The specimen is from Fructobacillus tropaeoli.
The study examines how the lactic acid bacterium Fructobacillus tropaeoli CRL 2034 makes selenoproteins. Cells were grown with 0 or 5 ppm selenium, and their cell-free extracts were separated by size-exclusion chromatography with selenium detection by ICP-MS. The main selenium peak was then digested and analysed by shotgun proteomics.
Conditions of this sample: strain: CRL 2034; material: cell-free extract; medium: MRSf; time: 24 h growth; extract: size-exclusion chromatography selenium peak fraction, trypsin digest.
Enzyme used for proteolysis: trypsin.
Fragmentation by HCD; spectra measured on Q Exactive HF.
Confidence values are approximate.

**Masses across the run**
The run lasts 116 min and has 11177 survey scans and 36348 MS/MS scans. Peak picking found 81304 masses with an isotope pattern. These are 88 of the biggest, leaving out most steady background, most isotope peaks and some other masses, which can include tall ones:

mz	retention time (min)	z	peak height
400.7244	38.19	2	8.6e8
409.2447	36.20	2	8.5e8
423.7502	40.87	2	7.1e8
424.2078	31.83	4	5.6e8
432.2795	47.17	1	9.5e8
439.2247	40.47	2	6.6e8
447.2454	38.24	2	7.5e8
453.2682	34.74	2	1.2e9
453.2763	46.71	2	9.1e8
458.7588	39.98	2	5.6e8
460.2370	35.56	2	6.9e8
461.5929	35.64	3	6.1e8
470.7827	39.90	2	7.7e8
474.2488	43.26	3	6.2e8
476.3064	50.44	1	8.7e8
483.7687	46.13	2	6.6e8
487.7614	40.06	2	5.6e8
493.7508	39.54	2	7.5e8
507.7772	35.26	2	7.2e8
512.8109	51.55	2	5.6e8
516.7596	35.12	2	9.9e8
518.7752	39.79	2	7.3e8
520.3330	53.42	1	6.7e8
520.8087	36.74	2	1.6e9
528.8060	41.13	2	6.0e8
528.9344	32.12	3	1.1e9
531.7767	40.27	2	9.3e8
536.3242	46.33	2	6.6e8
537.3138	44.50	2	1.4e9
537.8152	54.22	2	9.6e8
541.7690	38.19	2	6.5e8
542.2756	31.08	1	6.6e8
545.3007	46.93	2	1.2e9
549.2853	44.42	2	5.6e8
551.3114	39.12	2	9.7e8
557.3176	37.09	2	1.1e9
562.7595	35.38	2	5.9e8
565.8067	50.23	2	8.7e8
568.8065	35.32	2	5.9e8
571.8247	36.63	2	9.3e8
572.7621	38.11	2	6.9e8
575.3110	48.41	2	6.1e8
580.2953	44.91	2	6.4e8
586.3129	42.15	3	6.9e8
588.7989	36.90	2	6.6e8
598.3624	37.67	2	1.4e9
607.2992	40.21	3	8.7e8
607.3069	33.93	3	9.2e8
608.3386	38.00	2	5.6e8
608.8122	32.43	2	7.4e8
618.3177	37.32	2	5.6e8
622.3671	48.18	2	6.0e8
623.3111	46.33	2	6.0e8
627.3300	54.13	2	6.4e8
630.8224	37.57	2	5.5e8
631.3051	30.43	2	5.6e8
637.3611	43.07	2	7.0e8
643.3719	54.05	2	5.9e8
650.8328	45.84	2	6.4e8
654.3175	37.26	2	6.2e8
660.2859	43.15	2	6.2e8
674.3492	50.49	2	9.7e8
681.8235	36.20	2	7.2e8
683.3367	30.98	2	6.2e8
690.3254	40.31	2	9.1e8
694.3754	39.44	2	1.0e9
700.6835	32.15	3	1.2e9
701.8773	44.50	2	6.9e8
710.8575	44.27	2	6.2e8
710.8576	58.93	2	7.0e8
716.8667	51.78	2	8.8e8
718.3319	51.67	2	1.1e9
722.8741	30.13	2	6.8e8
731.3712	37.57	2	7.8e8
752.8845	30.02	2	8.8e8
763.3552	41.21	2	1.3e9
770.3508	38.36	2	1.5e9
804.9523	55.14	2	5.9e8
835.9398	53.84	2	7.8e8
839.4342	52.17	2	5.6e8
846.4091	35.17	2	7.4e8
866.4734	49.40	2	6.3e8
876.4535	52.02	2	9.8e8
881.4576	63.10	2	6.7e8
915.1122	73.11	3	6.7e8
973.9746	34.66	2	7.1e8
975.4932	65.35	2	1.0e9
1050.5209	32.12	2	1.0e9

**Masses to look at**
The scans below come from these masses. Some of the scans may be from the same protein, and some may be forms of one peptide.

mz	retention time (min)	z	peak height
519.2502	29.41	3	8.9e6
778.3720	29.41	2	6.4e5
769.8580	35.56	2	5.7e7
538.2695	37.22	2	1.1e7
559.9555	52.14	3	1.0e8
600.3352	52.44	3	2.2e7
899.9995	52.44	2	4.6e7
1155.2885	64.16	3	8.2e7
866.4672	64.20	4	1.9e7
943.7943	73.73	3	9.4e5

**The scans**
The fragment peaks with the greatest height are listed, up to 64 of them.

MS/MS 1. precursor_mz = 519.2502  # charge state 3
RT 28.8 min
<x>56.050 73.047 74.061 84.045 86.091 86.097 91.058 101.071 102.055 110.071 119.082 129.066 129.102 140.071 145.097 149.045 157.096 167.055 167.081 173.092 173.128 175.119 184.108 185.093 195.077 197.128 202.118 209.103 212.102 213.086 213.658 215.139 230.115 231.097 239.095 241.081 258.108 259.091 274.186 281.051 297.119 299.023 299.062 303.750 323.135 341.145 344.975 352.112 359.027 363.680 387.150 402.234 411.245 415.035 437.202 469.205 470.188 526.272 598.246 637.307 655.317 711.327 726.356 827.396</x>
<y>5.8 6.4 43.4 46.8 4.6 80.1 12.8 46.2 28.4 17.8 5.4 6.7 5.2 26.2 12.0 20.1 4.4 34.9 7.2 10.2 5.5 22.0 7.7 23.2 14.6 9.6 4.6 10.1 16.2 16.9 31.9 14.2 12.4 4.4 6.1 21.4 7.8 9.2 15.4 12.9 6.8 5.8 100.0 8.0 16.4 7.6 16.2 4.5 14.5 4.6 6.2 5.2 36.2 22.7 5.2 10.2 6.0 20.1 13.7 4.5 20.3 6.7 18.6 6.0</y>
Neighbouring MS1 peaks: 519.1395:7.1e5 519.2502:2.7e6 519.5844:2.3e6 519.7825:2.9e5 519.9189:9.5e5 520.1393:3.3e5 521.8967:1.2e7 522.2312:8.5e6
Ranked matches:
  QTQEELTAEDHVR, near certain, 99%
Source protein: Interacts with FtsZ and MinD (DivIVA) (R53137_KAKDMLNK_00544, A0ABM9MRQ7)
Labelled peaks:
* 175.119 = y1 +R
* 274.186 = y2 +V
* 411.245 = y3 +H
* 526.272 = y4 +D
* 655.317 = y5 +E
* 726.356 = y6 +A
* 363.680 = y6^2+
* 827.396 = y7 +T
* 230.115 = b2 +QT
* 637.307 = y5-H2O
* 212.102 = b2-H2O
* 213.086 = b2-NH3
* 341.145 = b3-NH3
* 469.205 = b4-H2O
* 470.188 = b4-NH3
* 598.246 = b5-H2O
* 711.327 = b6-H2O
* 101.071 = a1
* 202.118 = a2
* 387.150 = int QEE
* 74.061 = imm. T
* 84.045 = imm. E-H2O
* 86.097 = imm. L/I
* 102.055 = imm. E
* 110.071 = imm. H

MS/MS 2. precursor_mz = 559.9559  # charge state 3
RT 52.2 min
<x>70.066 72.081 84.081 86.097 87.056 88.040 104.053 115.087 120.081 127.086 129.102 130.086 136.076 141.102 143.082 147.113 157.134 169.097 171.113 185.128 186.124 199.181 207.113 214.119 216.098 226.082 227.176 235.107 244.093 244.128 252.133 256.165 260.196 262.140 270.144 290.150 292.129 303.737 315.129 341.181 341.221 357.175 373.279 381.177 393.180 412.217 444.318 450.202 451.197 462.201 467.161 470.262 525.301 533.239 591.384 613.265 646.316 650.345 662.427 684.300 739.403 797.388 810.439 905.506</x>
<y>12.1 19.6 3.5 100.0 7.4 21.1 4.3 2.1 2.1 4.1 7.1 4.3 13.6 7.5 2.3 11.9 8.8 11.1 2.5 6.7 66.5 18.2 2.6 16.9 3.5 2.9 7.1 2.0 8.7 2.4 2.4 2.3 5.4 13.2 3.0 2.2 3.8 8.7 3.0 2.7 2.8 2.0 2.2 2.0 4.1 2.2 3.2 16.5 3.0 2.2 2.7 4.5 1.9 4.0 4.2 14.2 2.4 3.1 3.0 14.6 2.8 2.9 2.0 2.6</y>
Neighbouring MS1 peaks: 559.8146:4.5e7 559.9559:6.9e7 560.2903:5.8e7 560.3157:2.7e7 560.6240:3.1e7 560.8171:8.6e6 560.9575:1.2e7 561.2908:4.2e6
Ranked matches:
  ILNEEEFDEVTVIK, toss-up, 55%
Source protein: Uncharacterized protein (FTRO_0240040, A0A3F3HHL4), if the peptide is right
Labelled peaks:
* 147.113 = y1 +K
* 260.196 = y2 +I
* 227.176 = b2 +IL
* 341.221 = b3 +N
* 470.262 = b4 +E
* 129.102 = y1-H2O
* 130.086 = y1-NH3
* 199.181 = a2
* 357.175 = int LNE
* 72.081 = imm. V
* 84.081 = imm. K-NH3
* 86.097 = imm. L/I
* 87.056 = imm. N
* 88.040 = imm. D
* 120.081 = imm. F
Probable second peptide in the scan: NVNEAFAILK (2+, m/z 559.81): b2 214.119, y3 373.279, y4 444.318, y5 591.384, y6 662.427, y8 905.506

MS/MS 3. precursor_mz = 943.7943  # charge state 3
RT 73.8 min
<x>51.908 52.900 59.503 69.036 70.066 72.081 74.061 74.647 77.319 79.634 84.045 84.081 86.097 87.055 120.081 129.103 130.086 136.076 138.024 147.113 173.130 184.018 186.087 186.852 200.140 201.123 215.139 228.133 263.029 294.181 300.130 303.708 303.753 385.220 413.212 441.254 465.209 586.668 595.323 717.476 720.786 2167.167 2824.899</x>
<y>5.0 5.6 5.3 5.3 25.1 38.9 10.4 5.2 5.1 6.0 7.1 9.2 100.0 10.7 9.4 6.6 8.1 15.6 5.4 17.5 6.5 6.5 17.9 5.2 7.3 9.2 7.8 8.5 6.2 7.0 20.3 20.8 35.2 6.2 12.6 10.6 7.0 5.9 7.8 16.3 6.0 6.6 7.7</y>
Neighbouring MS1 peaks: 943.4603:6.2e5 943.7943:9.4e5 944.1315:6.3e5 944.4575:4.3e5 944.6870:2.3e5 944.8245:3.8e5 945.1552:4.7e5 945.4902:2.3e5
Ranked matches:
  ANNLSIVDPYGEITSAVDLGNEDFFK picked at isotope +1, toss-up, 60%
Source protein: Uncharacterized protein (FTRO_0240040, A0A3F3HHL4), if the peptide is right
Labelled peaks:
* 147.113 = y1 +K
* 74.061 = y1^2+
* 294.181 = y2 +F
* 441.254 = y3 +F
* 186.087 = b2 +AN
* 300.130 = b3 +N
* 413.212 = b4 +L
* 129.103 = y1-H2O
* 130.086 = y1-NH3
* 595.323 = b6-H2O
* 385.220 = a4
* 173.130 = int LS-CO
* 200.140 = int NL-CO
* 201.123 = int LS
* 215.139 = int IT
* 228.133 = int NL
* 70.066 = imm. P
* 72.081 = imm. V
* 84.045 = imm. E-H2O
* 84.081 = imm. K-NH3
* 86.097 = imm. L/I
* 87.055 = imm. N
* 120.081 = imm. F
* 136.076 = imm. Y

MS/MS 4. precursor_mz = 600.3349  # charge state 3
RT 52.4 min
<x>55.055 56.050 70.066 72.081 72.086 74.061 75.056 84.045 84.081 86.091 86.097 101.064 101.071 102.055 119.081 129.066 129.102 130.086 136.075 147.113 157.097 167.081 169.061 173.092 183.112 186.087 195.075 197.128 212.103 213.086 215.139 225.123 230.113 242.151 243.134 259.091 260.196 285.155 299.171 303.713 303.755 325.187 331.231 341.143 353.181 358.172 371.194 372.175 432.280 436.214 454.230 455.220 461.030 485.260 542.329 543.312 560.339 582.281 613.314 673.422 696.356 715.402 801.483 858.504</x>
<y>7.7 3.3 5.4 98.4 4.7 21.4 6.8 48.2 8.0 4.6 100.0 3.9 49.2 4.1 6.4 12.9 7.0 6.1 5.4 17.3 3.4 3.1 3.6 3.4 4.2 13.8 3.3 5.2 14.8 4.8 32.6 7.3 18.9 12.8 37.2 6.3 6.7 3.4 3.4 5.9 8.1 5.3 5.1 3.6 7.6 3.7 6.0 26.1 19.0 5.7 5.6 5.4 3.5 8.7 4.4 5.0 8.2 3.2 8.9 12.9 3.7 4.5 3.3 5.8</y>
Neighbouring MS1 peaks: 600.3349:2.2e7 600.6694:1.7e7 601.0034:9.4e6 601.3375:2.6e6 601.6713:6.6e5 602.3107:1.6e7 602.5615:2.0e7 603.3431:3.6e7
Ranked matches:
  IEELQTQVGQLQTALK, near certain, 99%
Source protein: Interacts with FtsZ and MinD (DivIVA) (R53137_KAKDMLNK_00544, A0ABM9MRQ7)
Labelled peaks:
* 147.113 = y1 +K
* 74.061 = y1^2+
* 260.196 = y2 +L
* 331.231 = y3 +A
* 432.280 = y4 +T
* 560.339 = y5 +Q
* 673.422 = y6 +L
* 801.483 = y7 +Q
* 858.504 = y8 +G
* 543.312 = y10^2+ +QV
* 243.134 = b2 +IE
* 372.175 = b3 +E
* 485.260 = b4 +L
* 613.314 = b5 +Q
* 129.102 = y1-H2O
* 130.086 = y1-NH3
* 542.329 = y5-H2O
* 225.123 = b2-H2O
* 696.356 = b6-H2O
* 215.139 = a2
* 157.097 = int VG
* 173.092 = int TA
* 186.087 = int GQ
* 212.103 = int QT-H2O
* 230.113 = int QT
* 242.151 = int LQ
* 259.091 = int EE
* 285.155 = int QVG
* 299.171 = int GQL
* 353.181 = int ELQ-H2O
* 358.172 = int QTQ
* 371.194 = int ELQ
* 72.081 = imm. V
* 84.045 = imm. E-H2O
* 84.081 = imm. K-NH3
* 86.097 = imm. L/I
* 101.071 = imm. Q
* 102.055 = imm. E

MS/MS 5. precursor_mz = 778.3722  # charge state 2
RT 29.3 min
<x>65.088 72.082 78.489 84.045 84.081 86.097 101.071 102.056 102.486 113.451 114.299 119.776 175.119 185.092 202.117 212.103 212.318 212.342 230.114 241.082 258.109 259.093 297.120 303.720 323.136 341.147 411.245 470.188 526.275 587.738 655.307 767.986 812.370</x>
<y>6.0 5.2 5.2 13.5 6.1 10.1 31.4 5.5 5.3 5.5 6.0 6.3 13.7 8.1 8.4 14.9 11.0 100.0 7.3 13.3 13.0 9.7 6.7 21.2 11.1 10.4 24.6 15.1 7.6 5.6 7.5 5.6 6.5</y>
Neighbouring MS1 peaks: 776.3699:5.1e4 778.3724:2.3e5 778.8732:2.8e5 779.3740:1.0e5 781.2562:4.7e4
Same neutral mass as scan 1, at another charge and at about the same time. Recurring here: that scan's b2, y1, y3 and y4.
Ranked matches:
  QTQEELTAEDHVR, very likely, 90%
Source protein: Interacts with FtsZ and MinD (DivIVA) (R53137_KAKDMLNK_00544, A0ABM9MRQ7)
Labelled peaks:
* 175.119 = y1 +R
* 411.245 = y3 +HV
* 526.275 = y4 +D
* 230.114 = b2 +QT
* 212.103 = b2-H2O
* 341.147 = b3-NH3
* 470.188 = b4-NH3
* 101.071 = a1
* 202.117 = a2
* 72.082 = imm. V
* 84.045 = imm. E-H2O
* 86.097 = imm. L/I
* 102.056 = imm. E

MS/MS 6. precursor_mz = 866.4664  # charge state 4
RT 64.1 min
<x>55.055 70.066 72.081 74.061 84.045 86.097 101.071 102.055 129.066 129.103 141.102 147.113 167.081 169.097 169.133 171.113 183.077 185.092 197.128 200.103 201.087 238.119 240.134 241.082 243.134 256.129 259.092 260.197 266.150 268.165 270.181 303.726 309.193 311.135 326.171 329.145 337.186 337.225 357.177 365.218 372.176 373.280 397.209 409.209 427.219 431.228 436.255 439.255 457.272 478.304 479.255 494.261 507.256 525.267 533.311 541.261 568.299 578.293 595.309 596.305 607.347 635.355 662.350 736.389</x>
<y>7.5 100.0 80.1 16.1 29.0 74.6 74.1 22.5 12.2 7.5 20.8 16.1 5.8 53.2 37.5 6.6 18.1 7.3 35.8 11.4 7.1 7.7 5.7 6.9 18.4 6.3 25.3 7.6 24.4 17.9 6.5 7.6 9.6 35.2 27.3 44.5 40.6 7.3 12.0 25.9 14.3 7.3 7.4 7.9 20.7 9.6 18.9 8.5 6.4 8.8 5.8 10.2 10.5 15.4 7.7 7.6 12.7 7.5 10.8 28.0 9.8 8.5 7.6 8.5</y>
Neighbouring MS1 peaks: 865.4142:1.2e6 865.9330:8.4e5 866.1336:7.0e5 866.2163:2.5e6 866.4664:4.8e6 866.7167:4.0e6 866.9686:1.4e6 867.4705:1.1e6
Ranked matches:
  EAQPVAPAPVIEEVPAPAPVETPSATPTNLDLIK picked at isotope +1, very likely, 90%
Source protein: Interacts with FtsZ and MinD (DivIVA) (R53137_KAKDMLNK_00544, A0ABM9MRQ7)
Labelled peaks:
* 147.113 = y1 +K
* 74.061 = y1^2+
* 260.197 = y2 +I
* 373.280 = y3 +L
* 457.272 = y8^2+
* 635.355 = y12^2+
* 201.087 = b2 +EA
* 329.145 = b3 +Q
* 525.267 = b5 +PV
* 596.305 = b6 +A
* 129.103 = y1-H2O
* 183.077 = b2-H2O
* 311.135 = b3-H2O
* 507.256 = b5-H2O
* 578.293 = b6-H2O
* 102.055 = a1
* 141.102 = int AP-CO
* 167.081 = int PS-H2O
* 169.097 = int AP
* 169.133 = int PV-CO
* 171.113 = int VA
* 185.092 = int PS
* 197.128 = int PV
* 200.103 = int AQ
* 238.119 = int PSA-H2O
* 240.134 = int APA
* 241.082 = int EE-H2O
* 243.134 = int IE
* 256.129 = int PSA
* 259.092 = int EE
* 266.150 = int PAP
* 268.165 = int PVA
* 326.171 = int EVP
* 337.186 = int APAP
* 357.177 = int TPSA
* 365.218 = int PVAP
* 372.176 = int IEE
* 397.209 = int EVPA
* 427.219 = int PVET
* 436.255 = int PVAPA
* 439.255 = int PVIE
* 478.304 = int PAPVI
* 494.261 = int PAPVE
* 533.311 = int PVAPAP
* 541.261 = int PTNLD
* 568.299 = int PVIEE
* 595.309 = int PAPVET
* 607.347 = int PAPVIE
* 70.066 = imm. P
* 72.081 = imm. V
* 84.045 = imm. E-H2O
* 86.097 = imm. L/I
* 101.071 = imm. Q

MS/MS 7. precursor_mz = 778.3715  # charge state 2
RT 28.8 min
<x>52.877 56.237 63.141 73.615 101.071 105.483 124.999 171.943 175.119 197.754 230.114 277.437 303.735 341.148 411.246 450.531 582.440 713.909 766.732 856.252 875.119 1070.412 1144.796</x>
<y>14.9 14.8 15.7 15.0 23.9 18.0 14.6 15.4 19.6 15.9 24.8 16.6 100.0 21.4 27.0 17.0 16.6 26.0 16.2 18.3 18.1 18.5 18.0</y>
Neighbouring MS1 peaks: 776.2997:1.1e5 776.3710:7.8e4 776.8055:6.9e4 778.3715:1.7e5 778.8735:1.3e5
The same neutral mass as scan 1, in a different charge state and at about the same time. Shared peaks include scan 1's b2, y1 and y3.
Ranked matches:
  QTQEELTAEDHVR, very likely, 90%
Source protein: Interacts with FtsZ and MinD (DivIVA) (R53137_KAKDMLNK_00544, A0ABM9MRQ7)
Labelled peaks:
* 175.119 = y1 +R
* 411.246 = y3 +HV
* 230.114 = b2 +QT
* 341.148 = b3-NH3
* 101.071 = a1

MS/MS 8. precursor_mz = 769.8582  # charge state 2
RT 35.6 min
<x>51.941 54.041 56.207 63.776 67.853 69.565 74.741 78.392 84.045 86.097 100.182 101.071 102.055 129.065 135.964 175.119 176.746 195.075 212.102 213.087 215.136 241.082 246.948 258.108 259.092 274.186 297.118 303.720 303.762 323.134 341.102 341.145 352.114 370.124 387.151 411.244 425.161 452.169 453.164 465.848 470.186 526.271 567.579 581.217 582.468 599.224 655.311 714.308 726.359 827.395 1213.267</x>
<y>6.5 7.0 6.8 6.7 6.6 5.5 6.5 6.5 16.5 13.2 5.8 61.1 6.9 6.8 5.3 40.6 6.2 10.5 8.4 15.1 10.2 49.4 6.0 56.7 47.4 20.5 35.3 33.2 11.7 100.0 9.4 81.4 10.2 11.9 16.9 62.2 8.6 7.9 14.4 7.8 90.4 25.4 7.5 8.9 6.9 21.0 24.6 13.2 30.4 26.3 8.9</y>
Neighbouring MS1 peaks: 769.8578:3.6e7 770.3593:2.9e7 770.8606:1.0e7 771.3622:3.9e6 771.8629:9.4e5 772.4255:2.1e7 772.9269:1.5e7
Relative to scan 7, this peptide measures about 17.03 Da lighter. Shared peaks include that scan's y1 and y3. Shifted by that mass: scan 7's b2 to 213.087.
Ranked matches:
  (pyro)-QTQEELTAEDHVR, near certain, 99%
Source protein: Interacts with FtsZ and MinD (DivIVA) (R53137_KAKDMLNK_00544, A0ABM9MRQ7)
Labelled peaks:
* 175.119 = y1 +R
* 274.186 = y2 +V
* 411.244 = y3 +H
* 526.271 = y4 +D
* 655.311 = y5 +E
* 726.359 = y6 +A
* 827.395 = y7 +T
* 213.087 = b2 +(pyro)-QT
* 341.145 = b3 +Q
* 470.186 = b4 +E
* 599.224 = b5 +E
* 195.075 = b2-H2O
* 323.134 = b3-H2O
* 452.169 = b4-H2O
* 453.164 = b4-NH3
* 581.217 = b5-H2O
* 84.045 = a1
* 215.136 = int LT
* 241.082 = int EE-H2O
* 258.108 = int QE
* 259.092 = int EE
* 387.151 = int QEE
* 86.097 = imm. L/I
* 101.071 = imm. Q
* 102.055 = imm. E

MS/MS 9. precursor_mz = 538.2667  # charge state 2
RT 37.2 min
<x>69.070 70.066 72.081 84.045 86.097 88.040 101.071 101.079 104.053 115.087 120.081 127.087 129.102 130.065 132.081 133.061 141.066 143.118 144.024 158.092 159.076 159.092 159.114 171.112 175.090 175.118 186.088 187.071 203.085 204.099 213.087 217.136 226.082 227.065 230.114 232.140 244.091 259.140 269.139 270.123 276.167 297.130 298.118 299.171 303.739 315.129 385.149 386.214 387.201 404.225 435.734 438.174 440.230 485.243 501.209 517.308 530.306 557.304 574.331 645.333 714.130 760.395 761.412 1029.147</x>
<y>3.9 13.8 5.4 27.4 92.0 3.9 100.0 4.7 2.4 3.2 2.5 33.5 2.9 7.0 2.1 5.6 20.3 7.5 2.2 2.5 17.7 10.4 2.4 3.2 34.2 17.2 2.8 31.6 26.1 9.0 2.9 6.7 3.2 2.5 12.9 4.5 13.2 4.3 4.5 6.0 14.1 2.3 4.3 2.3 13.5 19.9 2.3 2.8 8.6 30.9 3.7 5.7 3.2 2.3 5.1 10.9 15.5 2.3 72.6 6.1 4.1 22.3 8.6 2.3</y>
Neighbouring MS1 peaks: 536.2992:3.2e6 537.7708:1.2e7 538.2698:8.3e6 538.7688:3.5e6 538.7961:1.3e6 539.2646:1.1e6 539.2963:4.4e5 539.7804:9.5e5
Ranked matches: no peptide assigned

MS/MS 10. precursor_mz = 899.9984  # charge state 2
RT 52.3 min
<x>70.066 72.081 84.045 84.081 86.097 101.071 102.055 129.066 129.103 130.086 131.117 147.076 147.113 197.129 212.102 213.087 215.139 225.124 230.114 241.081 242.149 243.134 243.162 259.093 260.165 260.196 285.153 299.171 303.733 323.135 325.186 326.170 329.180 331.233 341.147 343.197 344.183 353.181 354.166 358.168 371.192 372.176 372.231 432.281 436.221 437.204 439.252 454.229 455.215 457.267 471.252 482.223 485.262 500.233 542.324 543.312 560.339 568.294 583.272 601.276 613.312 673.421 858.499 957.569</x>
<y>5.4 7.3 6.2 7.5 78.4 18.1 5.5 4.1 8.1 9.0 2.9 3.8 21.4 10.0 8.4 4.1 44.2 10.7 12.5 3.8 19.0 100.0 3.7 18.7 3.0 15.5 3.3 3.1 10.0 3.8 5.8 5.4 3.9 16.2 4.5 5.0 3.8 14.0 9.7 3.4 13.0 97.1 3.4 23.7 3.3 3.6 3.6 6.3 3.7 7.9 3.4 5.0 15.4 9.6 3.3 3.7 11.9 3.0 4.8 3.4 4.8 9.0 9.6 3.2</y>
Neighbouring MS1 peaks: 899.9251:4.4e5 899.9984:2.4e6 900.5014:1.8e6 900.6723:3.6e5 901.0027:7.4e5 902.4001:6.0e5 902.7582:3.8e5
Same neutral mass as scan 4, in a different charge state and at about the same time. Recurring here: scan 4's y1, y2, y3, y4, y5, y6, y8 and y10^2+.
Ranked matches:
  IEELQTQVGQLQTALK, near certain, 99%
Source protein: Interacts with FtsZ and MinD (DivIVA) (R53137_KAKDMLNK_00544, A0ABM9MRQ7)
Labelled peaks:
* 147.113 = y1 +K
* 260.196 = y2 +L
* 331.233 = y3 +A
* 432.281 = y4 +T
* 560.339 = y5 +Q
* 673.421 = y6 +L
* 858.499 = y8 +GQ
* 957.569 = y9 +V
* 543.312 = y10^2+ +Q
* 243.134 = b2 +IE
* 372.176 = b3 +E
* 485.262 = b4 +L
* 613.312 = b5 +Q
* 129.103 = y1-H2O
* 130.086 = y1-NH3
* 542.324 = y5-H2O
* 225.124 = b2-H2O
* 354.166 = b3-H2O
* 215.139 = a2
* 344.183 = a3
* 457.267 = a4
* 212.102 = int QT-H2O
* 230.114 = int QT
* 241.081 = int EE-H2O
* 242.149 = int LQ
* 259.093 = int EE
* 285.153 = int QVG
* 299.171 = int GQL
* 325.186 = int LQT-H2O
* 329.180 = int TQV
* 343.197 = int LQT
* 353.181 = int ELQ-H2O
* 358.168 = int QTQ
* 371.192 = int ELQ
* 471.252 = int LQTQ
* 500.233 = int EELQ
* 72.081 = imm. V
* 84.045 = imm. E-H2O
* 84.081 = imm. K-NH3
* 86.097 = imm. L/I
* 101.071 = imm. Q
* 102.055 = imm. E

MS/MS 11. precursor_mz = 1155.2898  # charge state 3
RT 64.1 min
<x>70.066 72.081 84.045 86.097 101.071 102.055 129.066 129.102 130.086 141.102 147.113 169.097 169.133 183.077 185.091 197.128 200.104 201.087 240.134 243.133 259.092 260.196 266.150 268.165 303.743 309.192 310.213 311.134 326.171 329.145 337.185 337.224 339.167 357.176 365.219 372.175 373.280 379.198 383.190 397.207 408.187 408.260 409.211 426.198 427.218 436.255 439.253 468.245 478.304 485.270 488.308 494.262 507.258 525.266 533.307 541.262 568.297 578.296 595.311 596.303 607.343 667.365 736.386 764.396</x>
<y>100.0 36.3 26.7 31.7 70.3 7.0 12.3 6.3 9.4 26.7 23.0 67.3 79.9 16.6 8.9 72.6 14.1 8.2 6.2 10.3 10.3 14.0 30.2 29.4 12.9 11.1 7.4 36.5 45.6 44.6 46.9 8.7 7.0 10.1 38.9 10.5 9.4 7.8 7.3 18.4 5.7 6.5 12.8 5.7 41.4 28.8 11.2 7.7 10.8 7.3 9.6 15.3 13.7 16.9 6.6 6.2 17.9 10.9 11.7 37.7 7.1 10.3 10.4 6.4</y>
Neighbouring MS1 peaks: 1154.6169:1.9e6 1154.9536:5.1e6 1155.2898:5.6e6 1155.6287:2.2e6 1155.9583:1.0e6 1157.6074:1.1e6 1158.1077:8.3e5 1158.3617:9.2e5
Ranked matches:
  EAQPVAPAPVIEEVPAPAPVETPSATPTNLDLIK picked at isotope +2, very likely, 90%
Source protein: Interacts with FtsZ and MinD (DivIVA) (R53137_KAKDMLNK_00544, A0ABM9MRQ7)
Labelled peaks:
* 147.113 = y1 +K
* 260.196 = y2 +I
* 373.280 = y3 +L
* 488.308 = y4 +D
* 201.087 = b2 +EA
* 329.145 = b3 +Q
* 426.198 = b4 +P
* 525.266 = b5 +V
* 596.303 = b6 +A
* 764.396 = b8 +PA
* 129.102 = y1-H2O
* 130.086 = y1-NH3
* 183.077 = b2-H2O
* 311.134 = b3-H2O
* 408.187 = b4-H2O
* 507.258 = b5-H2O
* 578.296 = b6-H2O
* 102.055 = a1
* 240.134 = int APA
* 266.150 = int PAP
* 268.165 = int PVA
* 310.213 = int PVI
* 326.171 = int EVP
* 337.185 = int APAP
* 357.176 = int TPSA
* 365.219 = int PVAP
* 372.175 = int IEE
* 397.207 = int EVPA
* 427.218 = int PVET
* 436.255 = int PVAPA
* 439.253 = int PVIE
* 478.304 = int PAPVI
* 494.262 = int PAPVE
* 533.307 = int PVAPAP
* 541.262 = int PTNLD
* 568.297 = int PVIEE
* 595.311 = int PAPVET
* 607.343 = int PAPVIE
* 667.365 = int PVIEEV
* 70.066 = imm. P
* 72.081 = imm. V
* 84.045 = imm. E-H2O
* 86.097 = imm. L/I
* 101.071 = imm. Q

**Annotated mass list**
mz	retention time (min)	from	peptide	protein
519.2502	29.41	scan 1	QTQEELTAEDHVR	Interacts with FtsZ and MinD (DivIVA) (A0ABM9MRQ7)
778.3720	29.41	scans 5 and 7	QTQEELTAEDHVR	Interacts with FtsZ and MinD (DivIVA) (A0ABM9MRQ7)
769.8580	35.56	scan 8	(pyro)-QTQEELTAEDHVR	Interacts with FtsZ and MinD (DivIVA) (A0ABM9MRQ7)
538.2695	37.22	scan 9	no label	-
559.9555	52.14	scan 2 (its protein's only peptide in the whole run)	ILNEEEFDEVTVIK (uncertain)	Uncharacterized protein (A0A3F3HHL4), if the peptide is right (rests on one peptide)
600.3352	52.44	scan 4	IEELQTQVGQLQTALK	Interacts with FtsZ and MinD (DivIVA) (A0ABM9MRQ7)
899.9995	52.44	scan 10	IEELQTQVGQLQTALK	Interacts with FtsZ and MinD (DivIVA) (A0ABM9MRQ7)
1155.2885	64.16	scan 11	EAQPVAPAPVIEEVPAPAPVETPSATPTNLDLIK picked at isotope +2	Interacts with FtsZ and MinD (DivIVA) (A0ABM9MRQ7)
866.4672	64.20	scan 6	EAQPVAPAPVIEEVPAPAPVETPSATPTNLDLIK picked at isotope +1	Interacts with FtsZ and MinD (DivIVA) (A0ABM9MRQ7)
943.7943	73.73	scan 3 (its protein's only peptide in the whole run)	ANNLSIVDPYGEITSAVDLGNEDFFK picked at isotope +1 (uncertain)	Uncharacterized protein (A0A3F3HHL4), if the peptide is right (rests on one peptide)

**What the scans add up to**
- Scans 1, 4, 5, 6, 7, 8, 10 and 11: 3 peptides of Interacts with FtsZ and MinD (DivIVA) (R53137_KAKDMLNK_00544, A0ABM9MRQ7). These scans cover residues 48-110 of its 127 residues.